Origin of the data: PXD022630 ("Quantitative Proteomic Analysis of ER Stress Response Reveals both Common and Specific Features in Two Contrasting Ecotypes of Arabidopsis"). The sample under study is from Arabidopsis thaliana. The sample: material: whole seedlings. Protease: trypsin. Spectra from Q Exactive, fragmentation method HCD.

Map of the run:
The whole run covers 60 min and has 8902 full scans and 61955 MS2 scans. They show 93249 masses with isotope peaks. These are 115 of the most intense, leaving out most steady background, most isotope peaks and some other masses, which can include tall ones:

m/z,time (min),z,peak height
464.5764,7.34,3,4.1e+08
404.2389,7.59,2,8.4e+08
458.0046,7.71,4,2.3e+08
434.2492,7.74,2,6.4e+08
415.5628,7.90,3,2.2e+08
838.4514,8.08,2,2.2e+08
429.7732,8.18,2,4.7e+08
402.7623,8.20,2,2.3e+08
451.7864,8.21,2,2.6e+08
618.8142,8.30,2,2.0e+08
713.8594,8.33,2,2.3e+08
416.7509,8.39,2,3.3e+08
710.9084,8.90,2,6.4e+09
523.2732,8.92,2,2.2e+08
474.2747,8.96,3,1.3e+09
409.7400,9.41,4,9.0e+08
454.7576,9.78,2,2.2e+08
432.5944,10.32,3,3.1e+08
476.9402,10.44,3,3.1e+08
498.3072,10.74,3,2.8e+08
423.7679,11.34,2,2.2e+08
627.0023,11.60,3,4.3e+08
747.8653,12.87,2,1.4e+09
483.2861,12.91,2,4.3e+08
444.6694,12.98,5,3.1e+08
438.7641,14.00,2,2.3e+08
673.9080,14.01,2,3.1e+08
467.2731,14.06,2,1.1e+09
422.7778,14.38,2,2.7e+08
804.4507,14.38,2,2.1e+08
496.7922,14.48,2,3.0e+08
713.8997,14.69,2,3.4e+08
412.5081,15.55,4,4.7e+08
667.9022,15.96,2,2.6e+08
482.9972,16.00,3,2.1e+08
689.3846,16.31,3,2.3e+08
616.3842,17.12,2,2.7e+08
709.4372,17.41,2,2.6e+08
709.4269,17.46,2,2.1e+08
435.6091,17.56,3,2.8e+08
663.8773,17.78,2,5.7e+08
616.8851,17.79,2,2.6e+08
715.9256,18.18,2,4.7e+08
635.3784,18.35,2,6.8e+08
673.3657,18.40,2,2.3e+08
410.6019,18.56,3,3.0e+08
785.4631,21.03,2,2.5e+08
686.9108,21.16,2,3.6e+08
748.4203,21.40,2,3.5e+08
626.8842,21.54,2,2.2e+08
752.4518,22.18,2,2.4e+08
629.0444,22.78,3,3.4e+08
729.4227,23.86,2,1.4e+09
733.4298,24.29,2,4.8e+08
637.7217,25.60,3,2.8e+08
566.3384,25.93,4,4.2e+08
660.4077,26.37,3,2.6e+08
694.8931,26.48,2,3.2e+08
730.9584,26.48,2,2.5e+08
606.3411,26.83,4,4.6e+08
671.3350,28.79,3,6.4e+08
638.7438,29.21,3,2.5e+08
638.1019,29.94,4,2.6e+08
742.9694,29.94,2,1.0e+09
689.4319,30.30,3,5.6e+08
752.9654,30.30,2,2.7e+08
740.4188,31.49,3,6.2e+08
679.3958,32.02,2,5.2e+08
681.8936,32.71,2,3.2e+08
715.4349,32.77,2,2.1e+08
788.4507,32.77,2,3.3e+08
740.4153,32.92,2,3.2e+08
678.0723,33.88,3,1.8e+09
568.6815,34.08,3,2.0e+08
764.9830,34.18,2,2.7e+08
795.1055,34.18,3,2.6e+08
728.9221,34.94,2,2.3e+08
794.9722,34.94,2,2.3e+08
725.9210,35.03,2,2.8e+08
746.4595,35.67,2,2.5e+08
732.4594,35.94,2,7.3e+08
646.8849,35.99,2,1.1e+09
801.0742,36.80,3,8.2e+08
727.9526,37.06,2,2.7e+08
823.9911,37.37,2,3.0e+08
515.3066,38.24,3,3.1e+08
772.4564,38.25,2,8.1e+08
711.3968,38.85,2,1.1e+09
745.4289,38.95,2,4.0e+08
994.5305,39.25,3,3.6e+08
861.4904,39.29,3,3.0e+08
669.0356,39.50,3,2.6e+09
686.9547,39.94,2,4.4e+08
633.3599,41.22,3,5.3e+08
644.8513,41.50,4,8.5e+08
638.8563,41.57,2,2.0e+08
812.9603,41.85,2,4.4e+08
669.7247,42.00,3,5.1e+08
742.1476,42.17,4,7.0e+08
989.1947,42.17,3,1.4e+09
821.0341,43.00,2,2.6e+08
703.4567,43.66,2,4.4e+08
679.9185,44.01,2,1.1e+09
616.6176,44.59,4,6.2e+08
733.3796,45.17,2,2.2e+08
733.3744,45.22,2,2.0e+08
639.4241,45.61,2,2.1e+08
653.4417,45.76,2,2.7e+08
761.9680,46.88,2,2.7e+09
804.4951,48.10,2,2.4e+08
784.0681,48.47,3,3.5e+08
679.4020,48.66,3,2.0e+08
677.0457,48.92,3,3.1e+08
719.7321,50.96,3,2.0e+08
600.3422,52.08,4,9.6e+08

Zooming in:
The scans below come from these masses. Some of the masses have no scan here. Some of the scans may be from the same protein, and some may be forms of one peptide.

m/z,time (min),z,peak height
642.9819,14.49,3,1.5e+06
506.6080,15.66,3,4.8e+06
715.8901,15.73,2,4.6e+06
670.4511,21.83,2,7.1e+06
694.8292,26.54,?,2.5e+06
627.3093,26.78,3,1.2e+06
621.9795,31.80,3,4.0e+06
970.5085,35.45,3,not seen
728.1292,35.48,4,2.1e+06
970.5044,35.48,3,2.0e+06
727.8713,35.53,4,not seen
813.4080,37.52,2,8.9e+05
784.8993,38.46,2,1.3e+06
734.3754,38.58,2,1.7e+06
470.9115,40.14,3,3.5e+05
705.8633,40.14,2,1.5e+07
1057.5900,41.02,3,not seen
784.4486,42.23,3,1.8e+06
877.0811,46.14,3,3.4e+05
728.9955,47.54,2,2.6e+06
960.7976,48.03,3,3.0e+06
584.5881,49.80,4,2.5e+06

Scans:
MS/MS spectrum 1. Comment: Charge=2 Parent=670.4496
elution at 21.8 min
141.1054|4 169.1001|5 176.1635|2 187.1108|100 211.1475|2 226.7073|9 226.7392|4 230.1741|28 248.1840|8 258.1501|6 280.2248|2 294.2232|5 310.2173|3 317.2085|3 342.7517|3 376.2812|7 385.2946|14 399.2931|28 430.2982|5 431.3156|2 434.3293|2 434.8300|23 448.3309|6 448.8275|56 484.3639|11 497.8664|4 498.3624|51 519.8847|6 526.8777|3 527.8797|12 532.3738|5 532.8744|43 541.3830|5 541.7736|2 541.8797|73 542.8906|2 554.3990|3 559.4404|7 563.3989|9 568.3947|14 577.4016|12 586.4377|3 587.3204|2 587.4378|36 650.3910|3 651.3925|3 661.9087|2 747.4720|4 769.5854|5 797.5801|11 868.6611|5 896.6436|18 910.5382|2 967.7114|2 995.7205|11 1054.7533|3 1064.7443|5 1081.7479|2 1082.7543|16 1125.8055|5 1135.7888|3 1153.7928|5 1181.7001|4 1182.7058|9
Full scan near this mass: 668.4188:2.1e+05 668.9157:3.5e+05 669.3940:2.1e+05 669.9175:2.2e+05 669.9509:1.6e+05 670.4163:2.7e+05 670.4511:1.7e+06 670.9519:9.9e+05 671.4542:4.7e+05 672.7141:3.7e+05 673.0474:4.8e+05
Labelled peaks: 187.1108 [y2 +PA] | 258.1501 [y3 +A] | 587.4378 [b1 +[TMT6plex]-K[TMT6plex]] | 797.5801 [b3 +PI] | 896.6436 [b4 +V] | 448.8275 [b4²⁺] | 995.7205 [b5 +V] | 498.3624 [b5²⁺] | 1082.7543 [b6 +S] | 541.8797 [b6²⁺] | 1153.7928 [b7 +A] | 577.4016 [b7²⁺] | 169.1001 [y2-H2O] | 1064.7443 [b6-H2O] | 532.8744 [b6-H2O²⁺] | 1135.7888 [b7-H2O] | 568.3947 [b7-H2O²⁺] | 559.4404 [a1] | 769.5854 [a3] | 868.6611 [a4] | 967.7114 [a5] | 1054.7533 [a6] | 1125.8055 [a7] | 211.1475 [int(PI)] | 310.2173 [int(PIV)] | 230.1741 [intact tag]
First choice: [TMT6plex]-K[TMT6plex]PIVVSAPA
Certainty: confident
Source protein: T1N15.25 (Q9LP61)

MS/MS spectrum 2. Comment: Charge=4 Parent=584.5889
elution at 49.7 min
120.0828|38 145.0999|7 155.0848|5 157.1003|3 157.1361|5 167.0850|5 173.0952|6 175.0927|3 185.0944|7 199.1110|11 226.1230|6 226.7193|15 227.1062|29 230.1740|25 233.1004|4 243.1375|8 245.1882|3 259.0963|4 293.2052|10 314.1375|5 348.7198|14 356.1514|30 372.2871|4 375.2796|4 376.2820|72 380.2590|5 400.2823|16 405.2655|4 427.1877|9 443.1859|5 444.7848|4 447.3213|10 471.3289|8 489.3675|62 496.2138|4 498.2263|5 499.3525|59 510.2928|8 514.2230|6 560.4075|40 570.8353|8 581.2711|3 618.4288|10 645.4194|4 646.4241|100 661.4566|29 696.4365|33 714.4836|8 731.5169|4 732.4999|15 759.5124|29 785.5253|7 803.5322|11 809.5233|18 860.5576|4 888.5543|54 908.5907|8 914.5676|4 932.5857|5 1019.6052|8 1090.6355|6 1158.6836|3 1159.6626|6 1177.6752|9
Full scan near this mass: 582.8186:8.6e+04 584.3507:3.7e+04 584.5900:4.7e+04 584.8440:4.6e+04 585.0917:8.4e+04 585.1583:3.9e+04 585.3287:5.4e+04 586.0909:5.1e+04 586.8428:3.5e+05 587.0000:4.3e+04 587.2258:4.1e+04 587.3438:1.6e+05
Labelled peaks: 376.2820 [y1 +K[TMT6plex]] | 489.3675 [y2 +L] | 245.1882 [y2²⁺] | 560.4075 [y3 +A] | 661.4566 [y4 +T] | 732.4999 [y5 +A] | 803.5322 [y6 +A] | 932.5857 [y7 +E] | 1158.6836 [y9 +PE] | 400.2823 [b2 +[TMT6plex]-GL] | 499.3525 [b3 +V] | 646.4241 [b4 +F] | 759.5124 [b5 +I] | 888.5543 [b6 +E] | 1019.6052 [b7 +M] | 1090.6355 [b8 +A] | 1177.6752 [b9 +S] | 714.4836 [y5-H2O] | 785.5253 [y6-H2O] | 914.5676 [y7-H2O] | 570.8353 [y9-H2O²⁺] | 1159.6626 [b9-H2O] | 372.2871 [a2] | 618.4288 [a4] | 731.5169 [a5] | 860.5576 [a6] | 145.0999 [int(AT-CO)] | 155.0848 [int(AT-H2O)] | 157.1003 [int(SP-CO)] | 167.0850 [int(SP-H2O)] | 173.0952 [int(AT)] | 185.0944 [int(SP)] | 199.1110 [int(PE-CO)] | 227.1062 [int(PE)] | 243.1375 [int(IE)] | 259.0963 [int(EE)] | 314.1375 [int(SPE)] | 356.1514 [int(PEE)] | 427.1877 [int(PEEA)] | 443.1859 [int(SPEE)] | 498.2263 [int(PEEAA)] | 120.0828 [immonium F] | 230.1740 [intact tag]
First choice: [TMT6plex]-GLVFIEMASPEEAATALK[TMT6plex]
Certainty: confident
Source protein: hypothetical protein (AN1_LOCUS17500, A0A654FMW9)

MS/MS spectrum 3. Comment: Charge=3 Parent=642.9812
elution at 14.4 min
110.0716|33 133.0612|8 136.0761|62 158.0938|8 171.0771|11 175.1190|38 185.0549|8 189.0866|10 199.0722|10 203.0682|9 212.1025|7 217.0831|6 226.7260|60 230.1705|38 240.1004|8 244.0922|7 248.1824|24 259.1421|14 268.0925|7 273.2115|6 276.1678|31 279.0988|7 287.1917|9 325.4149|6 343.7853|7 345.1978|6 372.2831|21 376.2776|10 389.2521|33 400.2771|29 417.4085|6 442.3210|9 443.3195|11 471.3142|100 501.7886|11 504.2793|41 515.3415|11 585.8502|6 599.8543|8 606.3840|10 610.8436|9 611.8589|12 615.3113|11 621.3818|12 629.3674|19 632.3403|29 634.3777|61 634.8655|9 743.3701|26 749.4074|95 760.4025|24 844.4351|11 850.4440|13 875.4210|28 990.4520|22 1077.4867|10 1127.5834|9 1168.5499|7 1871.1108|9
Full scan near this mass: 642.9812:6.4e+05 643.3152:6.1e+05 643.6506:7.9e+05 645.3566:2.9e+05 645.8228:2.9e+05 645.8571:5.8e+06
Labelled peaks: 175.1190 [y1 +R] | 276.1678 [y2 +T] | 389.2521 [y3 +I] | 504.2793 [y4 +D] | 632.3403 [y5 +Q] | 760.4025 [y6 +Q] | 875.4210 [y7 +D] | 990.4520 [y8 +D] | 1077.4867 [y9 +S] | 287.1917 [b1 +[TMT6plex]-G] | 400.2771 [b2 +L] | 471.3142 [b3 +A] | 634.3777 [b4 +Y] | 749.4074 [b5 +D] | 850.4440 [b6 +T] | 158.0938 [y1-NH3] | 259.1421 [y2-NH3] | 615.3113 [y5-NH3] | 743.3701 [y6-NH3] | 372.2831 [a2] | 443.3195 [a3] | 606.3840 [a4] | 171.0771 [int(TS-H2O)] | 185.0549 [int(SD-H2O)] | 189.0866 [int(TS)] | 199.0722 [int(DT-H2O)] | 203.0682 [int(SD)] | 217.0831 [int(DT)] | 244.0922 [int(DQ)] | 279.0988 [int(YD)] | 136.0761 [immonium Y] | 230.1705 [intact tag]
First choice: [TMT6plex]-GLAYDTSDDQQDITR
Certainty: fairly confident
Source protein: Ribulose bisphosphate carboxylase/oxygenase activase, chloroplastic (RCA, P10896)

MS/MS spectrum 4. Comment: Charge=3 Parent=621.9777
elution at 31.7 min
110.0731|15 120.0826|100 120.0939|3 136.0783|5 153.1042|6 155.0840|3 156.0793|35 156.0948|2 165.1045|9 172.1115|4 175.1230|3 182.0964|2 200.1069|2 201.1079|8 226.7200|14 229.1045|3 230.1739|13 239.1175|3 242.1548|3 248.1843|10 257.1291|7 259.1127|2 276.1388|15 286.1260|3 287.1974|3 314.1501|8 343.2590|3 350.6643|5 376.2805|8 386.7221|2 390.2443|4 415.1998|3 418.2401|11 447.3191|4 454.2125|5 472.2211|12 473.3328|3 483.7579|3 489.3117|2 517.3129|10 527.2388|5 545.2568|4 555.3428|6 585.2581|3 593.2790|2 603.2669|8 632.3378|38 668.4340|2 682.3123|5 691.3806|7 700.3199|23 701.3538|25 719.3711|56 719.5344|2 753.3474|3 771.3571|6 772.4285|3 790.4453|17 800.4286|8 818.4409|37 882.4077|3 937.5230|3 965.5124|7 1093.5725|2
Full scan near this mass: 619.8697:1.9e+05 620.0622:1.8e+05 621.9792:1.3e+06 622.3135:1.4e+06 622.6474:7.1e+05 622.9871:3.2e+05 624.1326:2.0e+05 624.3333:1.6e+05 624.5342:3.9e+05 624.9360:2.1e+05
Labelled peaks: 156.0793 [y1 +H] | 257.1291 [y2 +T] | 314.1501 [y3 +G] | 415.1998 [y4 +T] | 472.2211 [y5 +G] | 603.2669 [y6 +M] | 700.3199 [y7 +P] | 350.6643 [y7²⁺] | 771.3571 [y8 +A] | 287.1974 [b1 +[TMT6plex]-G] | 418.2401 [b2 +M] | 517.3129 [b3 +V] | 632.3378 [b4 +D] | 719.3711 [b5 +S] | 818.4409 [b6 +V] | 965.5124 [b7 +F] | 1093.5725 [b8 +Q] | 239.1175 [y2-H2O] | 454.2125 [y5-H2O] | 585.2581 [y6-H2O] | 682.3123 [y7-H2O] | 753.3474 [y8-H2O] | 701.3538 [b5-H2O] | 800.4286 [b6-H2O] | 390.2443 [a2] | 489.3117 [a3] | 691.3806 [a5] | 790.4453 [a6] | 937.5230 [a7] | 172.1115 [int(QA-CO)] | 200.1069 [int(QA)] | 201.1079 [int(PM-CO)] | 229.1045 [int(PM)] | 276.1388 [int(FQ)] | 286.1260 [int(PMG)] | 110.0731 [immonium H] | 120.0826 [immonium F] | 230.1739 [intact tag]
First choice: [TMT6plex]-GMVDSVFQAPMGTGTH
Certainty: confident
Source protein: Ribulose bisphosphate carboxylase/oxygenase activase, chloroplastic (RCA, P10896)

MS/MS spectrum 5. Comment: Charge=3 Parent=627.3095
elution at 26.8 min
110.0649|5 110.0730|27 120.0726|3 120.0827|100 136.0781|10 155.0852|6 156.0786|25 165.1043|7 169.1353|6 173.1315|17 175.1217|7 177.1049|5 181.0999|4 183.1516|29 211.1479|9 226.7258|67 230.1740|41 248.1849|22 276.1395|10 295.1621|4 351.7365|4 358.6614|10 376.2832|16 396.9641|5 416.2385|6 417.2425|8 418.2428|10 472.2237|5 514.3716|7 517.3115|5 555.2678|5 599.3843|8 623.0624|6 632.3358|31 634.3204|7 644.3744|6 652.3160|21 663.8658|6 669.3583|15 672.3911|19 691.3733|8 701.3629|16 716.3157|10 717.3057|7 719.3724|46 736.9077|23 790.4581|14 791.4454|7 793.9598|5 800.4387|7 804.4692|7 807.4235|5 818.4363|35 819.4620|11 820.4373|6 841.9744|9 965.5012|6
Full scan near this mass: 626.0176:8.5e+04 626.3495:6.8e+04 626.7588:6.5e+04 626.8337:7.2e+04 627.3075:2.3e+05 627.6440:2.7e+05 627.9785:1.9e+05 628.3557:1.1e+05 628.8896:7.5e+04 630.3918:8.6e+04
Compared with scan 4, the neutral mass is about 16.00 Da heavier. The peaks in common include scan 4's b2, b3, b4, b5, b6, b7, y1 and y5. Moved by the same mass, divided by the ion's charge: scan 4's y7 to 716.3157, y7²⁺ to 358.6614.
Labelled peaks: 156.0786 [y1 +H] | 472.2237 [y5] | 716.3157 [y7 +PM[Oxidation]] | 358.6614 [y7²⁺] | 418.2428 [b2 +[TMT6plex]-GM] | 517.3115 [b3 +V] | 632.3358 [b4 +D] | 719.3724 [b5 +S] | 818.4363 [b6 +V] | 965.5012 [b7 +F] | 555.2678 [y6-CH4SO] | 652.3160 [y7-CH4SO] | 701.3629 [b5-H2O] | 800.4387 [b6-H2O] | 691.3733 [a5] | 790.4581 [a6] | 276.1395 [int(FQ)] | 110.0730 [immonium H] | 120.0827 [immonium F] | 230.1740 [intact tag]
First choice: [TMT6plex]-GMVDSVFQAPM[Oxidation]GTGTH
Certainty: confident
Source protein: Ribulose bisphosphate carboxylase/oxygenase activase, chloroplastic (RCA, P10896)

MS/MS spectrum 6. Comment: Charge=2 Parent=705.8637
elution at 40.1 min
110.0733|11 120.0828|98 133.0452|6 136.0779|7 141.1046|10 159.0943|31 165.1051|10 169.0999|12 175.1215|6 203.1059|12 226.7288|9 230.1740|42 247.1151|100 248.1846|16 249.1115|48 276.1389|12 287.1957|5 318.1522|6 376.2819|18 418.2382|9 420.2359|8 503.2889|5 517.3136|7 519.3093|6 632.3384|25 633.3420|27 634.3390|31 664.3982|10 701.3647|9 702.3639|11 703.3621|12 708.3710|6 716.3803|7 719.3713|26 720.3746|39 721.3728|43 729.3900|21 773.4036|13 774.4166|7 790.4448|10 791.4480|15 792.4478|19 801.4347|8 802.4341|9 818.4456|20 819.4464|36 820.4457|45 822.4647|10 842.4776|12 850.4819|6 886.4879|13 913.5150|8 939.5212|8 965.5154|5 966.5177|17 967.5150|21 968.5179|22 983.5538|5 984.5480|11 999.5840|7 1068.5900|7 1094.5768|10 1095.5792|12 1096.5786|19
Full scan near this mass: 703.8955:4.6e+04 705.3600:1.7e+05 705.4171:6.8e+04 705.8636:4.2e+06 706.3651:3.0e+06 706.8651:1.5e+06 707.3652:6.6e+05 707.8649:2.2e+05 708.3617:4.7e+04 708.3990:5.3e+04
Compared with scan 4, this peptide measures about 453.20 Da lighter. Shared peaks include that scan's b1, b2, b3, b4, b5, b6 and b7. Moved by the same mass: that scan's y7 to 247.1151 (y2 here), y8 to 318.1522 (y3 here).
Labelled peaks: 247.1151 [y2 +PM] | 318.1522 [y3 +A] | 287.1957 [b1 +[TMT6plex]-G] | 418.2382 [b2 +M] | 517.3136 [b3 +V] | 632.3384 [b4 +D] | 719.3713 [b5 +S] | 818.4456 [b6 +V] | 965.5154 [b7 +F] | 701.3647 [b5-H2O] | 790.4448 [a6] | 120.0828 [immonium F] | 230.1740 [intact tag]
First choice: [TMT6plex]-GMVDSVFQAPM
Certainty: confident
Source protein: Ribulose bisphosphate carboxylase/oxygenase activase, chloroplastic (RCA, P10896)

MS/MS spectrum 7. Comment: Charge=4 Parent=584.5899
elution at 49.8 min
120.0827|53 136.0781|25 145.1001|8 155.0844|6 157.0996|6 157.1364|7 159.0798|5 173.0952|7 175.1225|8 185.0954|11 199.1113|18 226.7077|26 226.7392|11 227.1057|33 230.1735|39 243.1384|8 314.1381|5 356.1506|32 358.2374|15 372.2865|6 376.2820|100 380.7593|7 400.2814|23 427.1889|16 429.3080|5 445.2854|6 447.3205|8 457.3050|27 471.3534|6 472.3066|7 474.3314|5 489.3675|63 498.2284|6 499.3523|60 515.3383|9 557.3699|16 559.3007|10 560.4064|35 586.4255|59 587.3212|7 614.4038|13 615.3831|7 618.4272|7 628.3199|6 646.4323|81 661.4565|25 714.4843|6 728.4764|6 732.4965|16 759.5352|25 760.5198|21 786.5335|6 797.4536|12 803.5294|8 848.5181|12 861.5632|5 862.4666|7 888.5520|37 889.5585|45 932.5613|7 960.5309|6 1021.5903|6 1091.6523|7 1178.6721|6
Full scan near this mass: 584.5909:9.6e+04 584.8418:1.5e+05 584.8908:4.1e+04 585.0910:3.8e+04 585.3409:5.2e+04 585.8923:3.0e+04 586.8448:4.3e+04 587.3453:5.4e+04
The same precursor as scan 2 and at about the same time. Recurring here: that scan's b4, b6, y1, y2, y3, y4, y5 and y6.
Labelled peaks: 376.2820 [y1 +K[TMT6plex]] | 489.3675 [y2 +L] | 560.4064 [y3 +A] | 661.4565 [y4 +T] | 732.4965 [y5 +A] | 803.5294 [y6 +A] | 400.2814 [b2 +[TMT6plex]-GL] | 499.3523 [b3 +V] | 646.4323 [b4 +F] | 888.5520 [b6 +IE] | 714.4843 [y5-H2O] | 358.2374 [y5-NH3²⁺] | 372.2865 [a2] | 471.3534 [a3] | 618.4272 [a4] | 145.1001 [int(AT-CO)] | 155.0844 [int(AT-H2O)] | 157.0996 [int(SP-CO)] | 159.0798 [int(AS)] | 173.0952 [int(AT)] | 185.0954 [int(SP)] | 199.1113 [int(PE-CO)] | 227.1057 [int(PE)] | 243.1384 [int(IE)] | 314.1381 [int(SPE)] | 356.1506 [int(PEE)] | 427.1889 [int(PEEA)] | 498.2284 [int(PEEAA)] | 120.0827 [immonium F] | 230.1735 [intact tag]
First choice: [TMT6plex]-GLVFIEMASPEEAATALK[TMT6plex]
Certainty: confident
Source protein: hypothetical protein (AN1_LOCUS17500, A0A654FMW9)

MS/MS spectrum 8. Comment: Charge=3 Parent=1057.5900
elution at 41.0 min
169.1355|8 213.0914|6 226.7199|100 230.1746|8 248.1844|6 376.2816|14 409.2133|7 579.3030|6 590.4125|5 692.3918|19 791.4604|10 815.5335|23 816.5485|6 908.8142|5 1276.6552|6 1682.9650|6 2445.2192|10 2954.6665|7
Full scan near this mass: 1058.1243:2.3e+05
Labelled peaks: 376.2816 [y1 +K[TMT6plex]] | 590.4125 [y3 +TI] | 815.5335 [y5 +PQ] | 1682.9650 [y14] | 579.3030 [b3 +[TMT6plex]-SDF] | 692.3918 [b4 +I] | 791.4604 [b5 +V] | 1276.6552 [b9] | 409.2133 [int(PDPV)] | 230.1746 [intact tag] | 816.5485 [y5 13C]
First choice: [TMT6plex]-SDFIVNENQPLPDPVLASSTPQTIK[TMT6plex] isolated at M+2
Certainty: leaning
Other candidates: [TMT6plex]-SDFIVNEN[Deamidated]QPLPDPVLASSTPQTIK[TMT6plex] isolated at M+1 - doubtful; [TMT6plex]-SDFIVN[Deamidated]ENQPLPDPVLASSTPQTIK[TMT6plex] isolated at M+1 - doubtful
Source protein: T1N15.25 (Q9LP61)

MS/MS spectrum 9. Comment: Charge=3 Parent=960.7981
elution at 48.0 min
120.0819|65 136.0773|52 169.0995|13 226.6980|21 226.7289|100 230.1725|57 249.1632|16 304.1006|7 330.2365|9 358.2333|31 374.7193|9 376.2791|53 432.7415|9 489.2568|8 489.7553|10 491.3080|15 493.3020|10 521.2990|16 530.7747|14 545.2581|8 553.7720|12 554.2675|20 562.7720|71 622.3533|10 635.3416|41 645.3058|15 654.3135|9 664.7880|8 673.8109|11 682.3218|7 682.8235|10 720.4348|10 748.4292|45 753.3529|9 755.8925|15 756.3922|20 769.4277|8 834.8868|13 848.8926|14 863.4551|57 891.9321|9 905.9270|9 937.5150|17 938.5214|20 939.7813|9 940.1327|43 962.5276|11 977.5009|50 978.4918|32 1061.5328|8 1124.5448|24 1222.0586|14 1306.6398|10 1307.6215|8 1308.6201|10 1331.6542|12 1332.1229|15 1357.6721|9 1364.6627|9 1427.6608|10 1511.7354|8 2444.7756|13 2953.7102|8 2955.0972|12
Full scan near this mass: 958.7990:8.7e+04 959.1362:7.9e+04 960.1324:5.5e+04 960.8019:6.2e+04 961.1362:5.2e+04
Labelled peaks: nothing assigned
First choice: no peptide assigned

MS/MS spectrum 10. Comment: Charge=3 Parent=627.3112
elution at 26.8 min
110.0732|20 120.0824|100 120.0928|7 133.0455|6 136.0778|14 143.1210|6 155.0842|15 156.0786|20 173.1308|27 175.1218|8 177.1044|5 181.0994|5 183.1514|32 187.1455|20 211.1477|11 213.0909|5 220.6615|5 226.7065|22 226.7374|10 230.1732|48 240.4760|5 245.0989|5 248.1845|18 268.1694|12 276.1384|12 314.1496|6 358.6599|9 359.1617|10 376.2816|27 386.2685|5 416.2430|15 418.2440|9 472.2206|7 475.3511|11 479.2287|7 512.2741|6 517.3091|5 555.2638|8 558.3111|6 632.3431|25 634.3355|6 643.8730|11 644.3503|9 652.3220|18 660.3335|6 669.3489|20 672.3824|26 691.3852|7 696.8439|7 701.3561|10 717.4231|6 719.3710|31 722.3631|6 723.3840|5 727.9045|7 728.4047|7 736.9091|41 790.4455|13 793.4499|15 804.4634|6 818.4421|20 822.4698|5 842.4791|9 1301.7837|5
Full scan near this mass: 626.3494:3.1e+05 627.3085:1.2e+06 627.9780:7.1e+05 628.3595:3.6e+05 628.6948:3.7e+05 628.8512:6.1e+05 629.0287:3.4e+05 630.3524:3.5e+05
The same precursor as scan 5 and at about the same time. The peaks in common include that scan's b2, b3, b4, b5, b6, y1, y5 and y7²⁺.
Labelled peaks: 156.0786 [y1 +H] | 314.1496 [y3 +GT] | 472.2206 [y5 +GT] | 358.6599 [y7²⁺ +PM[Oxidation]] | 418.2440 [b2 +[TMT6plex]-GM] | 517.3091 [b3 +V] | 632.3431 [b4 +D] | 719.3710 [b5 +S] | 818.4421 [b6 +V] | 555.2638 [y6-CH4SO] | 652.3220 [y7-CH4SO] | 701.3561 [b5-H2O] | 691.3852 [a5] | 790.4455 [a6] | 110.0732 [immonium H] | 120.0824 [immonium F] | 230.1732 [intact tag]
First choice: [TMT6plex]-GMVDSVFQAPM[Oxidation]GTGTH
Certainty: confident
Source protein: Ribulose bisphosphate carboxylase/oxygenase activase, chloroplastic (RCA, P10896)

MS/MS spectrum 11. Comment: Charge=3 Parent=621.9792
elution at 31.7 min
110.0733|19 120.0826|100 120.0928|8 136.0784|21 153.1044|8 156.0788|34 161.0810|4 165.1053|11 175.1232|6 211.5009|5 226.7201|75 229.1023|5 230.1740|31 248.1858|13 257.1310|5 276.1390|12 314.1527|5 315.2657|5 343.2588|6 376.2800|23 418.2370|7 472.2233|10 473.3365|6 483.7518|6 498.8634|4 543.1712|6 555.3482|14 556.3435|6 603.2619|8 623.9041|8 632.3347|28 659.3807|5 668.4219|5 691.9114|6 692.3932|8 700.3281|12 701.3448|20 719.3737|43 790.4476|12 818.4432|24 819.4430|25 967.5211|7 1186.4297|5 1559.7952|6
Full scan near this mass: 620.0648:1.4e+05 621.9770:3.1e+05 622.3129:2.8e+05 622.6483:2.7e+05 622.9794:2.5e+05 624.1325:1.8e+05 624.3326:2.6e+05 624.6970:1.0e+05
Same precursor as scan 4 and at about the same time. The peaks in common include that scan's b5, b6, y1, y2, y3, y5, y6 and y7.
Labelled peaks: 156.0788 [y1 +H] | 257.1310 [y2 +T] | 314.1527 [y3 +G] | 472.2233 [y5 +GT] | 603.2619 [y6 +M] | 700.3281 [y7 +P] | 418.2370 [b2 +[TMT6plex]-GM] | 632.3347 [b4 +VD] | 719.3737 [b5 +S] | 818.4432 [b6 +V] | 701.3448 [b5-H2O] | 790.4476 [a6] | 229.1023 [int(PM)] | 276.1390 [int(FQ)] | 110.0733 [immonium H] | 120.0826 [immonium F] | 230.1740 [intact tag] | 819.4430 [b6 13C]
First choice: [TMT6plex]-GMVDSVFQAPMGTGTH
Certainty: confident
Source protein: Ribulose bisphosphate carboxylase/oxygenase activase, chloroplastic (RCA, P10896)

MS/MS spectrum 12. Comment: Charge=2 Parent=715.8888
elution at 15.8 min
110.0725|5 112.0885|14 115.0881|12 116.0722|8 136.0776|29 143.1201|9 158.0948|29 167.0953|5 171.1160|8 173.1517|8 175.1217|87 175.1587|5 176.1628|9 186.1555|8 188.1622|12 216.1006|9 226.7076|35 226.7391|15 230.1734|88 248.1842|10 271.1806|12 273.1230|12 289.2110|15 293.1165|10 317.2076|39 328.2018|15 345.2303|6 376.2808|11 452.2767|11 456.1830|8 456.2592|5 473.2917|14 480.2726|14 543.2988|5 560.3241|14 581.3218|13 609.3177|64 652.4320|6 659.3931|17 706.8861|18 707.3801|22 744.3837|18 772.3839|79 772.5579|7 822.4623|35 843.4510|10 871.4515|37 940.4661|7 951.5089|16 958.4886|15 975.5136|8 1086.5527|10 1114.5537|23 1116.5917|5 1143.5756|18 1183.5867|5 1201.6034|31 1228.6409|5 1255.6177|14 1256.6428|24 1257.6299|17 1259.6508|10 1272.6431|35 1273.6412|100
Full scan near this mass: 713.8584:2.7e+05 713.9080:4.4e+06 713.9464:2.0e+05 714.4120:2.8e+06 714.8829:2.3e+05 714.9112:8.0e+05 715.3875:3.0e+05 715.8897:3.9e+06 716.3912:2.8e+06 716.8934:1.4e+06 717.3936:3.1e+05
Labelled peaks: 175.1217 [y1 +R] | 345.2303 [y3 +GL] | 473.2917 [y4 +Q] | 560.3241 [y5 +S] | 659.3931 [y6 +V] | 822.4623 [y7 +Y] | 951.5089 [y8 +E] | 317.2076 [b1 +[TMT6plex]-S] | 480.2726 [b2 +Y] | 609.3177 [b3 +E] | 772.3839 [b4 +Y] | 871.4515 [b5 +V] | 958.4886 [b6 +S] | 1086.5527 [b7 +Q] | 1143.5756 [b8 +G] | 158.0948 [y1-NH3] | 271.1806 [y2-NH3] | 328.2018 [y3-NH3] | 456.2592 [y4-NH3] | 543.2988 [y5-NH3] | 289.2110 [a1] | 452.2767 [a2] | 581.3218 [a3] | 744.3837 [a4] | 843.4510 [a5] | 706.8861 [p-H2O²⁺] | 707.3801 [p-NH3²⁺] | 143.1201 [int(GL-CO)] | 171.1160 [int(GL)] | 216.1006 [int(SQ)] | 273.1230 [int(SQG)] | 293.1165 [int(YE)] | 456.1830 [int(YEY)] | 112.0885 [immonium R-NH3] | 136.0776 [immonium Y] | 230.1734 [intact tag]
First choice: [TMT6plex]-SYEYVSQGLR
Certainty: confident
Source protein: Ribulose bisphosphate carboxylase/oxygenase activase, chloroplastic (RCA, P10896)

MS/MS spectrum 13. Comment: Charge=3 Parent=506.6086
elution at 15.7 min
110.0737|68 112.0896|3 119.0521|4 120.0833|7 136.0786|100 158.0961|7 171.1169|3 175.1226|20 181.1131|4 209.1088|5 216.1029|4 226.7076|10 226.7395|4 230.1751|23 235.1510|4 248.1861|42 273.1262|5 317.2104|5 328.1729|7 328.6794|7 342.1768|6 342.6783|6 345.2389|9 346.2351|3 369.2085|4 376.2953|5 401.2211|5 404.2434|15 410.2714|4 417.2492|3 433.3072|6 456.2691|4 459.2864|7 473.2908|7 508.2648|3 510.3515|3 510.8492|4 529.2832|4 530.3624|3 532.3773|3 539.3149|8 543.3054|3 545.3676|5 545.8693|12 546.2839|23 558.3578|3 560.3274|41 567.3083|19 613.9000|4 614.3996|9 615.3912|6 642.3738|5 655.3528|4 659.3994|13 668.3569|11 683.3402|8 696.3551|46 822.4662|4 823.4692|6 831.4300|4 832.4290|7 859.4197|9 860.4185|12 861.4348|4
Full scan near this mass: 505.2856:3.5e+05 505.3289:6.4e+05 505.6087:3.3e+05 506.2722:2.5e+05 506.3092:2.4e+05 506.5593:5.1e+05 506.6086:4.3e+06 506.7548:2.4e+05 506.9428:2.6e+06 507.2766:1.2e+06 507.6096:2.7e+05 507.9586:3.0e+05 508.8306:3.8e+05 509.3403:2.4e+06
Compared with scan 12, this peptide measures about 87.04 Da heavier. Recurring here: scan 12's b1, y1, y4, y5, y6 and y7. Shifted by that mass: that scan's b2 to 567.3083 (b3 here), b3 to 696.3551 (b4 here), b4 to 859.4197 (b5 here).
Labelled peaks: 175.1226 [y1 +R] | 473.2908 [y4 +QGL] | 560.3274 [y5 +S] | 659.3994 [y6 +V] | 822.4662 [y7 +Y] | 317.2104 [b1 +[TMT6plex]-S] | 404.2434 [b2 +S] | 567.3083 [b3 +Y] | 696.3551 [b4 +E] | 859.4197 [b5 +Y] | 158.0961 [y1-NH3] | 456.2691 [y4-NH3] | 543.3054 [y5-NH3] | 642.3738 [y6-NH3] | 539.3149 [a3] | 668.3569 [a4] | 831.4300 [a5] | 171.1169 [int(GL)] | 216.1029 [int(SQ)] | 273.1262 [int(SQG)] | 112.0896 [immonium R-NH3] | 136.0786 [immonium Y] | 230.1751 [intact tag]
First choice: [TMT6plex]-SSYEYVSQGLR
Certainty: confident
Source protein: Ribulose bisphosphate carboxylase/oxygenase activase, chloroplastic (RCA, P10896)

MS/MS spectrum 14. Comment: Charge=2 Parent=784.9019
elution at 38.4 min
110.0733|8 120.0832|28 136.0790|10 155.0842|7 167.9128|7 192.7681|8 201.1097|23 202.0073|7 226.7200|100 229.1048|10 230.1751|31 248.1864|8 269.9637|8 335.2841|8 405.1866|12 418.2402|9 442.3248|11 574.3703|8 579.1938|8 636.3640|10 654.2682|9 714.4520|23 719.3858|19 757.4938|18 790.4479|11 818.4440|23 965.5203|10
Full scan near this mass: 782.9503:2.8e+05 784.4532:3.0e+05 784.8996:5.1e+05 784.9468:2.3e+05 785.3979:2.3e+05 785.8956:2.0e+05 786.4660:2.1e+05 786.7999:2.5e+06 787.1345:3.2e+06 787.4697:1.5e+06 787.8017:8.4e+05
Relative to scan 6, this peptide measures about 158.08 Da heavier. The peaks in common include scan 6's b2, b5, b6 and b7. Shifted by that mass: scan 6's y2 to 405.1866 (y4 here).
Labelled peaks: 405.1866 [y4] | 418.2402 [b2 +[TMT6plex]-GM] | 719.3858 [b5 +VDS] | 818.4440 [b6 +V] | 965.5203 [b7 +F] | 790.4479 [a6] | 120.0832 [immonium F] | 230.1751 [intact tag]
First choice: [TMT6plex]-GMVDSVFQAPMGT
Certainty: fairly confident
Source protein: Ribulose bisphosphate carboxylase/oxygenase activase, chloroplastic (RCA, P10896)

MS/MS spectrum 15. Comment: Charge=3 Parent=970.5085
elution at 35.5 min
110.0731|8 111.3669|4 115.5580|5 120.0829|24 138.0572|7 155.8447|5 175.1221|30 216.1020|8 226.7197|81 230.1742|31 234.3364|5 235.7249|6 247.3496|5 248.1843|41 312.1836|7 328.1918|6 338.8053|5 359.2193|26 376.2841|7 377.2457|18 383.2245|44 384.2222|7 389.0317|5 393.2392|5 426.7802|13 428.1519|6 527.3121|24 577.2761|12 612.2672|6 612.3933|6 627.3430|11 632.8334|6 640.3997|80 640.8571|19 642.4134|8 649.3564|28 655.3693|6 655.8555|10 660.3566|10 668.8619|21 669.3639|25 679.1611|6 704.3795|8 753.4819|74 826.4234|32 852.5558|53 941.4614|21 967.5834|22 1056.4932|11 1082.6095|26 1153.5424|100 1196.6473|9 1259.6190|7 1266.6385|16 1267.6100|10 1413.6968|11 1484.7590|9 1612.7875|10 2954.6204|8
Labelled peaks: 175.1221 [y1 +R] | 312.1836 [y2 +H] | 383.2245 [y3 +A] | 826.4234 [y7] | 941.4614 [y8 +D] | 1056.4932 [y9 +D] | 1153.5424 [y10 +P] | 577.2761 [y10²⁺] | 1266.6385 [y11 +L] | 1413.6968 [y12 +F] | 1484.7590 [y13 +A] | 1612.7875 [y15 +GA] | 359.2193 [b1 +[TMT6plex]-E] | 527.3121 [b3 +PA] | 640.3997 [b4 +I] | 753.4819 [b5 +L] | 852.5558 [b6 +V] | 967.5834 [b7 +D] | 1082.6095 [b8 +D] | 1196.6473 [b9 +N] | 216.1020 [int(NT)] | 328.1918 [int(LVD)] | 110.0731 [immonium H] | 120.0829 [immonium F] | 230.1742 [intact tag] | 384.2222 [y3 13C]
First choice: [TMT6plex]-EPAILVDDNTGAAFLPDDSQLDAHR
Certainty: confident
Source protein: FAD-dependent oxidoreductase domain-containing protein 1 (MJE7.7, Q9LV69) (or a close relative)

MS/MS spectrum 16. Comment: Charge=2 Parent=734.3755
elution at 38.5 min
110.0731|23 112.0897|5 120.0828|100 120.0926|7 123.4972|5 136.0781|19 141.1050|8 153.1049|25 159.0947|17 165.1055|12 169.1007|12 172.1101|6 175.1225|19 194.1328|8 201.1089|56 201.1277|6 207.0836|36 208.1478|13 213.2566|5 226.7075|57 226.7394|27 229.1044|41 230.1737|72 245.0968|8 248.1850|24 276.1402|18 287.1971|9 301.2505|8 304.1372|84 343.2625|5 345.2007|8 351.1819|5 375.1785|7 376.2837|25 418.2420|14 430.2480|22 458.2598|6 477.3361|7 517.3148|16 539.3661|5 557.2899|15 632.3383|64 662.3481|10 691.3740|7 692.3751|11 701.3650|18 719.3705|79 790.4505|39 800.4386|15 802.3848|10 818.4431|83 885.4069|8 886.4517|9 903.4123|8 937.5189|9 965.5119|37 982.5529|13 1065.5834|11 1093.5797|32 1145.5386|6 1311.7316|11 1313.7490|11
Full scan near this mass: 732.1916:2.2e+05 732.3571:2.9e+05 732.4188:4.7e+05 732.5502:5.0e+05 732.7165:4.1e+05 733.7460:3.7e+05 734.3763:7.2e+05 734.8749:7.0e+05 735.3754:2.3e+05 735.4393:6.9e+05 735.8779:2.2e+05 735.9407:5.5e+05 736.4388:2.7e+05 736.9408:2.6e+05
Compared with scan 6, this peptide measures about 57.02 Da heavier. Shared peaks include scan 6's b1, b2, b3, b4, b5, b6 and b7. Shifted by that mass: that scan's y2 to 304.1372 (y3 here), y3 to 375.1785 (y4 here).
Labelled peaks: 207.0836 [y2 +MG] | 304.1372 [y3 +P] | 375.1785 [y4 +A] | 287.1971 [b1 +[TMT6plex]-G] | 418.2420 [b2 +M] | 517.3148 [b3 +V] | 632.3383 [b4 +D] | 719.3705 [b5 +S] | 818.4431 [b6 +V] | 965.5119 [b7 +F] | 1093.5797 [b8 +Q] | 701.3650 [b5-H2O] | 800.4386 [b6-H2O] | 691.3740 [a5] | 790.4505 [a6] | 937.5189 [a7] | 1065.5834 [a8] | 141.1050 [int(AP-CO)] | 169.1007 [int(AP)] | 201.1089 [int(PM-CO)] | 229.1044 [int(PM)] | 276.1402 [int(FQ)] | 120.0828 [immonium F] | 230.1737 [intact tag]
First choice: [TMT6plex]-GMVDSVFQAPMG
Certainty: confident
Source protein: Ribulose bisphosphate carboxylase/oxygenase activase, chloroplastic (RCA, P10896)

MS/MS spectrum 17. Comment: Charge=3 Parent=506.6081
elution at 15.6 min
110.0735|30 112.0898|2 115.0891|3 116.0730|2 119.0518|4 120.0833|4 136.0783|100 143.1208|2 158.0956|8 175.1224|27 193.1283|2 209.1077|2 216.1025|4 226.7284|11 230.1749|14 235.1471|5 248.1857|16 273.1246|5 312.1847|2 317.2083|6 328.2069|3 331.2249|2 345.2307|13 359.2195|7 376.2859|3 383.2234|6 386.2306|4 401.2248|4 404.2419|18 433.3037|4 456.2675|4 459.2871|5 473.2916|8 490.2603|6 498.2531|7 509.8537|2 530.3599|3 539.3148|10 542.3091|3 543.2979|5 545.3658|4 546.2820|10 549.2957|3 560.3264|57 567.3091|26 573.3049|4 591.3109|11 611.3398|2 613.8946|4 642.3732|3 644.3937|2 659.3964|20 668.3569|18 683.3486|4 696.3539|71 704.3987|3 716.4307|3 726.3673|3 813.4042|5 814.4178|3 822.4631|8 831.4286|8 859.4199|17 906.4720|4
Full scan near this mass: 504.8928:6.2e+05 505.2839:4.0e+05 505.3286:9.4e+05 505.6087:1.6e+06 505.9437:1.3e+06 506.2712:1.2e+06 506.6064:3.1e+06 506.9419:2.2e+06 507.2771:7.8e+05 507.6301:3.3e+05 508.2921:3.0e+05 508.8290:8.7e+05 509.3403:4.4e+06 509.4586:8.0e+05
The same precursor as scan 13 and at about the same time. The peaks in common include scan 13's b3, b4, b5, y1, y4, y5, y6 and y7.
Labelled peaks: 175.1224 [y1 +R] | 345.2307 [y3 +GL] | 473.2916 [y4 +Q] | 560.3264 [y5 +S] | 659.3964 [y6 +V] | 822.4631 [y7 +Y] | 317.2083 [b1 +[TMT6plex]-S] | 404.2419 [b2 +S] | 567.3091 [b3 +Y] | 696.3539 [b4 +E] | 859.4199 [b5 +Y] | 158.0956 [y1-NH3] | 328.2069 [y3-NH3] | 456.2675 [y4-NH3] | 543.2979 [y5-NH3] | 642.3732 [y6-NH3] | 386.2306 [b2-H2O] | 549.2957 [b3-H2O] | 539.3148 [a3] | 668.3569 [a4] | 831.4286 [a5] | 216.1025 [int(SQ)] | 273.1246 [int(SQG)] | 112.0898 [immonium R-NH3] | 136.0783 [immonium Y] | 230.1749 [intact tag]
First choice: [TMT6plex]-SSYEYVSQGLR
Certainty: confident
Source protein: Ribulose bisphosphate carboxylase/oxygenase activase, chloroplastic (RCA, P10896)

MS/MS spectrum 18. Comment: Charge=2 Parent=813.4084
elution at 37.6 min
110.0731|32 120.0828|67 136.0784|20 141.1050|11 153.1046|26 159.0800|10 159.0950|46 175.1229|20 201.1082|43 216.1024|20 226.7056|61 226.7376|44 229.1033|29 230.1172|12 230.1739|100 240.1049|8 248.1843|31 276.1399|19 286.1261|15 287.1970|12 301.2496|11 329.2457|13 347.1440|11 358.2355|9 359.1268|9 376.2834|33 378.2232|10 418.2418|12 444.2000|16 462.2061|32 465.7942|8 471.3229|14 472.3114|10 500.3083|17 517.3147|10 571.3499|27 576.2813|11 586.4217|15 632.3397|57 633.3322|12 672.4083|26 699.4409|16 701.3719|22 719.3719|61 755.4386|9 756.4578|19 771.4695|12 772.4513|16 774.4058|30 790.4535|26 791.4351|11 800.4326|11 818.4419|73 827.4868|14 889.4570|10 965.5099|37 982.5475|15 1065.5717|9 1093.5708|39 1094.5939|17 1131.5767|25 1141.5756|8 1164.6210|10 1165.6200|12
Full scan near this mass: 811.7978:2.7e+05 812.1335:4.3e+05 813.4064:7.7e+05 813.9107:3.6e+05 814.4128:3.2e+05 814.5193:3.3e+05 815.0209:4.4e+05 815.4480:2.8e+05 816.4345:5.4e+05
Against scan 14, this peptide measures about 57.01 Da heavier. Recurring here: that scan's b2, b5, b6 and b7. Moved by the same mass: scan 14's y4 to 462.2061 (y5 here).
Labelled peaks: 462.2061 [y5] | 287.1970 [b1 +[TMT6plex]-G] | 418.2418 [b2 +M] | 517.3147 [b3 +V] | 632.3397 [b4 +D] | 719.3719 [b5 +S] | 818.4419 [b6 +V] | 965.5099 [b7 +F] | 1093.5708 [b8 +Q] | 1164.6210 [b9 +A] | 159.0800 [y2-H2O] | 216.1024 [y3-H2O] | 347.1440 [y4-H2O] | 444.2000 [y5-H2O] | 889.4570 [y9-H2O] | 701.3719 [b5-H2O] | 800.4326 [b6-H2O] | 790.4535 [a6] | 1065.5717 [a8] | 286.1261 [int(PMG)] | 120.0828 [immonium F] | 230.1739 [intact tag] | 633.3322 [b4 13C] | 1165.6200 [b9 13C]
First choice: [TMT6plex]-GMVDSVFQAPMGTG
Certainty: confident
Source protein: Ribulose bisphosphate carboxylase/oxygenase activase, chloroplastic (RCA, P10896)

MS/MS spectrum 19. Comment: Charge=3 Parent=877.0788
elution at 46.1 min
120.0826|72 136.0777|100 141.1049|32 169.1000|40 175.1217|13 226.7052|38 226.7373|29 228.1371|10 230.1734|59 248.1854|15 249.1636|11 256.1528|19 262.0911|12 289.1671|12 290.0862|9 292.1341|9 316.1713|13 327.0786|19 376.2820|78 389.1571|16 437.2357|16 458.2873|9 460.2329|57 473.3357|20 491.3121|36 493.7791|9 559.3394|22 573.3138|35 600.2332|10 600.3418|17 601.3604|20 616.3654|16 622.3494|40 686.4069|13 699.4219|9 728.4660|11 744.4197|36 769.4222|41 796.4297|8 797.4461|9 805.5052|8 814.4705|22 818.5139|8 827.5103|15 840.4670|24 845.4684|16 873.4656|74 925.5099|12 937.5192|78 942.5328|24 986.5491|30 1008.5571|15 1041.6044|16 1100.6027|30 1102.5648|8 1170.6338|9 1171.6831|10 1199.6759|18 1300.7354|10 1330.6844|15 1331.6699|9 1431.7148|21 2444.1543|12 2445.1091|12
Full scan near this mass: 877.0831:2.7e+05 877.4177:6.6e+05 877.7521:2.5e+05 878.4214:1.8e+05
Labelled peaks: 376.2820 [y1 +K[TMT6plex]] | 491.3121 [y2 +D] | 622.3494 [y3 +M] | 769.4222 [y4 +F] | 840.4670 [y5 +A] | 937.5192 [y6 +P] | 1008.5571 [y7 +A] | 292.1341 [b2 +QY] | 389.1571 [b3-NH3] | 316.1713 [int(PAF)] | 120.0826 [immonium F] | 136.0777 [immonium Y] | 230.1734 [intact tag]
First choice: QYNLDNM[Oxidation]MDGFYIAPAFMDK[TMT6plex]
Certainty: tentative
Other candidates: QYNLDNMM[Oxidation]DGFYIAPAFMDK[TMT6plex] - tentative
Source protein: Ribulose bisphosphate carboxylase/oxygenase activase, chloroplastic (RCA, P10896)

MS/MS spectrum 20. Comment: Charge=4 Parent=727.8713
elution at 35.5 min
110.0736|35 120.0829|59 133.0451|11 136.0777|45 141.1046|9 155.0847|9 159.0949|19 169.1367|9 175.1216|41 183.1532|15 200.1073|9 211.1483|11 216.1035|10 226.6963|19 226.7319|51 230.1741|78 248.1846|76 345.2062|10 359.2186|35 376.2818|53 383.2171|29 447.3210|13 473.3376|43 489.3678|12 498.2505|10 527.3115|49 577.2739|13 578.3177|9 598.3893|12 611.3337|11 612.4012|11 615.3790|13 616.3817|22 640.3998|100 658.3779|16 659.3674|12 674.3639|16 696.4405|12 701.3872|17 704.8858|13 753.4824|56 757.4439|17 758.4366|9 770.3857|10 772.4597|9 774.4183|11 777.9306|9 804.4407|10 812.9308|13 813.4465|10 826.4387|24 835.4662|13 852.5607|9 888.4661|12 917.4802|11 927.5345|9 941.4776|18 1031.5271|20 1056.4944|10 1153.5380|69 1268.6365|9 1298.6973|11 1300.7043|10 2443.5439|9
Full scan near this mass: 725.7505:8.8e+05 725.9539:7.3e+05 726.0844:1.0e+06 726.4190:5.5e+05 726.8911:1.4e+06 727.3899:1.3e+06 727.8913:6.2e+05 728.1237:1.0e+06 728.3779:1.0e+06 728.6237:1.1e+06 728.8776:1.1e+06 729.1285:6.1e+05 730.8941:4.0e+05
Labelled peaks: 175.1216 [y1 +R] | 383.2171 [y3 +AH] | 498.2505 [y4 +D] | 611.3337 [y5 +L] | 826.4387 [y7 +SQ] | 941.4776 [y8 +D] | 1056.4944 [y9 +D] | 1153.5380 [y10 +P] | 577.2739 [y10²⁺] | 359.2186 [b1 +[TMT6plex]-E] | 527.3115 [b3 +PA] | 640.3998 [b4 +I] | 753.4824 [b5 +L] | 852.5607 [b6 +V] | 612.4012 [a4] | 200.1073 [int(GAA)] | 110.0736 [immonium H] | 120.0829 [immonium F] | 230.1741 [intact tag]
First choice: [TMT6plex]-EPAILVNDNTGAAFLPDDSQLDAHR
Certainty: fairly confident
Source protein: FAD-dependent oxidoreductase domain-containing protein 1 (MJE7.7, Q9LV69)

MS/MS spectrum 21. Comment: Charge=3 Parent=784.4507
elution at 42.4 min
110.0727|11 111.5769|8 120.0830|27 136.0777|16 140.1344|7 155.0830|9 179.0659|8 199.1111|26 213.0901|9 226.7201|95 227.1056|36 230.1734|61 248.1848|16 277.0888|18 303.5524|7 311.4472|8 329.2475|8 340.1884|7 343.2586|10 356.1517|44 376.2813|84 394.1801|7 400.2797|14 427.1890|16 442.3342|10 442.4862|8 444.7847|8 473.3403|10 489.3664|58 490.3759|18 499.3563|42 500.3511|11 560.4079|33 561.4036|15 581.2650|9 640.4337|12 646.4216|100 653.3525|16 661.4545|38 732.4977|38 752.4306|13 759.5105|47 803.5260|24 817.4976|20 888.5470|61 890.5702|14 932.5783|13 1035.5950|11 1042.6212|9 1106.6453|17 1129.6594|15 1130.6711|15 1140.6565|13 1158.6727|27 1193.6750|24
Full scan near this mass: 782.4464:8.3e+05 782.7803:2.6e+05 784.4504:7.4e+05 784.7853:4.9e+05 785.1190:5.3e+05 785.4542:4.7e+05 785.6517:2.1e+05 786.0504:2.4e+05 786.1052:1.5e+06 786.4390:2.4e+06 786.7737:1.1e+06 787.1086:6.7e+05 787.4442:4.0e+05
Relative to scan 7, the neutral mass is about 16.00 Da heavier. Recurring here: scan 7's b4, b6, y1, y2, y3, y4, y5 and y6.
Labelled peaks: 376.2813 [y1 +K[TMT6plex]] | 489.3664 [y2 +L] | 560.4079 [y3 +A] | 661.4545 [y4 +T] | 732.4977 [y5 +A] | 803.5260 [y6 +A] | 932.5783 [y7 +E] | 1158.6727 [y9 +PE] | 400.2797 [b2 +[TMT6plex]-GL] | 499.3563 [b3 +V] | 646.4216 [b4 +F] | 759.5105 [b5 +I] | 888.5470 [b6 +E] | 1035.5950 [b7 +M[Oxidation]] | 1106.6453 [b8 +A] | 1193.6750 [b9 +S] | 1140.6565 [y9-H2O] | 1042.6212 [b8-CH4SO] | 1129.6594 [b9-CH4SO] | 199.1111 [int(PE-CO)] | 227.1056 [int(PE)] | 277.0888 [int(EM[Oxidation])] | 356.1517 [int(PEE)] | 427.1890 [int(PEEA)] | 120.0830 [immonium F] | 230.1734 [intact tag] | 490.3759 [y2 13C] | 500.3511 [b3 13C] | 561.4036 [y3 13C] | 1130.6711 [b9-CH4SO 13C]
First choice: [TMT6plex]-GLVFIEM[Oxidation]ASPEEAATALK[TMT6plex]
Certainty: confident
Source protein: hypothetical protein (AN1_LOCUS17500, A0A654FMW9)

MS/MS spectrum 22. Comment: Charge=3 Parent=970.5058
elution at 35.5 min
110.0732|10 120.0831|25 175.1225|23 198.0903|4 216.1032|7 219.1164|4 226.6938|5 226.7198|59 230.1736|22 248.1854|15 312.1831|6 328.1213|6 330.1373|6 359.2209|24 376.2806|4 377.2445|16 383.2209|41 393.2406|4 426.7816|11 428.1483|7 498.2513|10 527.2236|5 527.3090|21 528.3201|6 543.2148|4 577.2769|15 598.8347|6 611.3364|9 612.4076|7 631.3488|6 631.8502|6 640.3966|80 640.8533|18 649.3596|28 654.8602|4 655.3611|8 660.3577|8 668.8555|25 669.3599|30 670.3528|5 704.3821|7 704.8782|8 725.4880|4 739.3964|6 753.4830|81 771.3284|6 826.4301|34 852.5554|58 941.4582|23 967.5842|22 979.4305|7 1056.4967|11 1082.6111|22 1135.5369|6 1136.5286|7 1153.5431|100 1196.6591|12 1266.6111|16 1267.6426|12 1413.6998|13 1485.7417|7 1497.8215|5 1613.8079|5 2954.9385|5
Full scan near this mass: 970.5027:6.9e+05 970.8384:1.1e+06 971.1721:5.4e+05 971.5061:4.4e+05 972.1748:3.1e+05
Same precursor as scan 15 and at about the same time. The peaks in common include scan 15's y2, y3, y7, y8, y9, y10, y10²⁺ and y12.
Labelled peaks: 175.1225 [y1 +R] | 312.1831 [y2 +H] | 383.2209 [y3 +A] | 498.2513 [y4 +D] | 611.3364 [y5 +L] | 739.3964 [y6 +Q] | 826.4301 [y7 +S] | 941.4582 [y8 +D] | 1056.4967 [y9 +D] | 1153.5431 [y10 +P] | 577.2769 [y10²⁺] | 1413.6998 [y12 +FL] | 359.2209 [b1 +[TMT6plex]-E] | 527.3090 [b3 +PA] | 640.3966 [b4 +I] | 753.4830 [b5 +L] | 852.5554 [b6 +V] | 967.5842 [b7 +D] | 1082.6111 [b8 +D] | 1196.6591 [b9 +N] | 1136.5286 [y10-NH3] | 1267.6426 [y24-NH3²⁺] | 612.4076 [a4] | 725.4880 [a5] | 198.0903 [int(NT-H2O)] | 216.1032 [int(NT)] | 219.1164 [int(AF)] | 328.1213 [int(PDD)] | 330.1373 [int(VDD)] | 543.2148 [int(PDDSQ)] | 110.0732 [immonium H] | 120.0831 [immonium F] | 230.1736 [intact tag] | 528.3201 [b3 13C]
First choice: [TMT6plex]-EPAILVDDNTGAAFLPDDSQLDAHR
Certainty: confident
Source protein: FAD-dependent oxidoreductase domain-containing protein 1 (MJE7.7, Q9LV69) (or a close relative)

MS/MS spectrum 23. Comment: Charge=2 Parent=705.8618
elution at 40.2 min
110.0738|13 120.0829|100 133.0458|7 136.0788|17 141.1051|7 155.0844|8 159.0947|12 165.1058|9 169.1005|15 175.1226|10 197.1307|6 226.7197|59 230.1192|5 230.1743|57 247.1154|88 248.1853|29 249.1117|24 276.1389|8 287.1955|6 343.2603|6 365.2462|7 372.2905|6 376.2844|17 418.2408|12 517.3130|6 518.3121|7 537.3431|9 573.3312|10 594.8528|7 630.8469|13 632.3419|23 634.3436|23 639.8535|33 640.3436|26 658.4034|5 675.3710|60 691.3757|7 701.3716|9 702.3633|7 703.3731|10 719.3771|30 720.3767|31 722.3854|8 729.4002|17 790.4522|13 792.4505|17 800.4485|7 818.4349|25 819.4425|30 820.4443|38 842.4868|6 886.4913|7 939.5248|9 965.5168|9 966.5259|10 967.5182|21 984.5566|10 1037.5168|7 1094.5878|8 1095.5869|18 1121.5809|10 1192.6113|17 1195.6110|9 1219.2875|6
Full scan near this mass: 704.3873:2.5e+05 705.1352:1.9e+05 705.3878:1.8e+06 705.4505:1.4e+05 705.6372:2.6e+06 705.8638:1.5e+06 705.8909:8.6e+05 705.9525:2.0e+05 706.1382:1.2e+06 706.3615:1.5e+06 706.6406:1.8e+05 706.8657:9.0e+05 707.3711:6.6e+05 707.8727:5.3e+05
Same precursor as scan 6 and at about the same time. Recurring here: scan 6's b1, b2, b3, b4, b5, b6, b7 and y2.
Labelled peaks: 247.1154 [y2 +PM] | 287.1955 [b1 +[TMT6plex]-G] | 418.2408 [b2 +M] | 517.3130 [b3 +V] | 632.3419 [b4 +D] | 719.3771 [b5 +S] | 818.4349 [b6 +V] | 965.5168 [b7 +F] | 701.3716 [b5-H2O] | 800.4485 [b6-H2O] | 691.3757 [a5] | 790.4522 [a6] | 120.0829 [immonium F] | 230.1743 [intact tag] | 702.3633 [b5-H2O 13C] | 966.5259 [b7 13C]
First choice: [TMT6plex]-GMVDSVFQAPM
Certainty: confident
Source protein: Ribulose bisphosphate carboxylase/oxygenase activase, chloroplastic (RCA, P10896)

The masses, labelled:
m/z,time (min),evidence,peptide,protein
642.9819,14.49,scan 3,[TMT6plex]-GLAYDTSDDQQDITR,RCA
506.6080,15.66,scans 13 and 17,[TMT6plex]-SSYEYVSQGLR,RCA
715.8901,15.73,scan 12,[TMT6plex]-SYEYVSQGLR,RCA
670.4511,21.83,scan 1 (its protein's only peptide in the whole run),[TMT6plex]-K[TMT6plex]PIVVSAPA,T1N15.25 (Q9LP61) (rests on one peptide)
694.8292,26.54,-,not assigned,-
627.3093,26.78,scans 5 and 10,[TMT6plex]-GMVDSVFQAPM[Oxidation]GTGTH,RCA
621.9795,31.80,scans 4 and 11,[TMT6plex]-GMVDSVFQAPMGTGTH,RCA
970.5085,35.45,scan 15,[TMT6plex]-EPAILVDDNTGAAFLPDDSQLDAHR,MJE7.7 (or a close relative)
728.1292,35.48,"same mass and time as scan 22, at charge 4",[TMT6plex]-EPAILVDDNTGAAFLPDDSQLDAHR,MJE7.7 (or a close relative)
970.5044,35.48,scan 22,[TMT6plex]-EPAILVDDNTGAAFLPDDSQLDAHR,MJE7.7 (or a close relative)
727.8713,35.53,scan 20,[TMT6plex]-EPAILVNDNTGAAFLPDDSQLDAHR,MJE7.7
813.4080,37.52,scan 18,[TMT6plex]-GMVDSVFQAPMGTG,RCA
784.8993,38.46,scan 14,[TMT6plex]-GMVDSVFQAPMGT,RCA
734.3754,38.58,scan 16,[TMT6plex]-GMVDSVFQAPMG,RCA
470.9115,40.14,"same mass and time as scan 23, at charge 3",[TMT6plex]-GMVDSVFQAPM,RCA
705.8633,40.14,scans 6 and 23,[TMT6plex]-GMVDSVFQAPM,RCA
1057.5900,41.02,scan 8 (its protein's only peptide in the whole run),[TMT6plex]-SDFIVNENQPLPDPVLASSTPQTIK[TMT6plex] isolated at M+2 (uncertain),T1N15.25 (Q9LP61) (rests on one peptide)
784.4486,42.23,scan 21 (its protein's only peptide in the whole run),[TMT6plex]-GLVFIEM[Oxidation]ASPEEAATALK[TMT6plex],hypothetical protein (A0A654FMW9) (rests on one peptide)
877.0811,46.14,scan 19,QYNLDNM[Oxidation]MDGFYIAPAFMDK[TMT6plex] (site uncertain),RCA
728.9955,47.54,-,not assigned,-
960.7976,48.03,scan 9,not assigned,-
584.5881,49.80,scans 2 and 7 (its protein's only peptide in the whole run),[TMT6plex]-GLVFIEMASPEEAATALK[TMT6plex],hypothetical protein (A0A654FMW9) (rests on one peptide)

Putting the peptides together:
- Scans 1 and 8: 2 peptides of T1N15.25 (Q9LP61). These scans cover residues 277-301 and 401-409 of its 594 residues.
- Scans 3, 4, 5, 6, 10, 11, 12, 13, 14, 16, 17, 18, 19 and 23: 9 peptides of Ribulose bisphosphate carboxylase/oxygenase activase, chloroplastic (RCA, P10896). These scans cover residues 73-87, 90-105 and 110-140 of its 474 residues.
- Scans 15, 20 and 22: 2 peptides of FAD-dependent oxidoreductase domain-containing protein 1 (MJE7.7, Q9LV69). These scans cover residues 177-201 of its 459 residues. 1 of the peptides could also come from a close relative.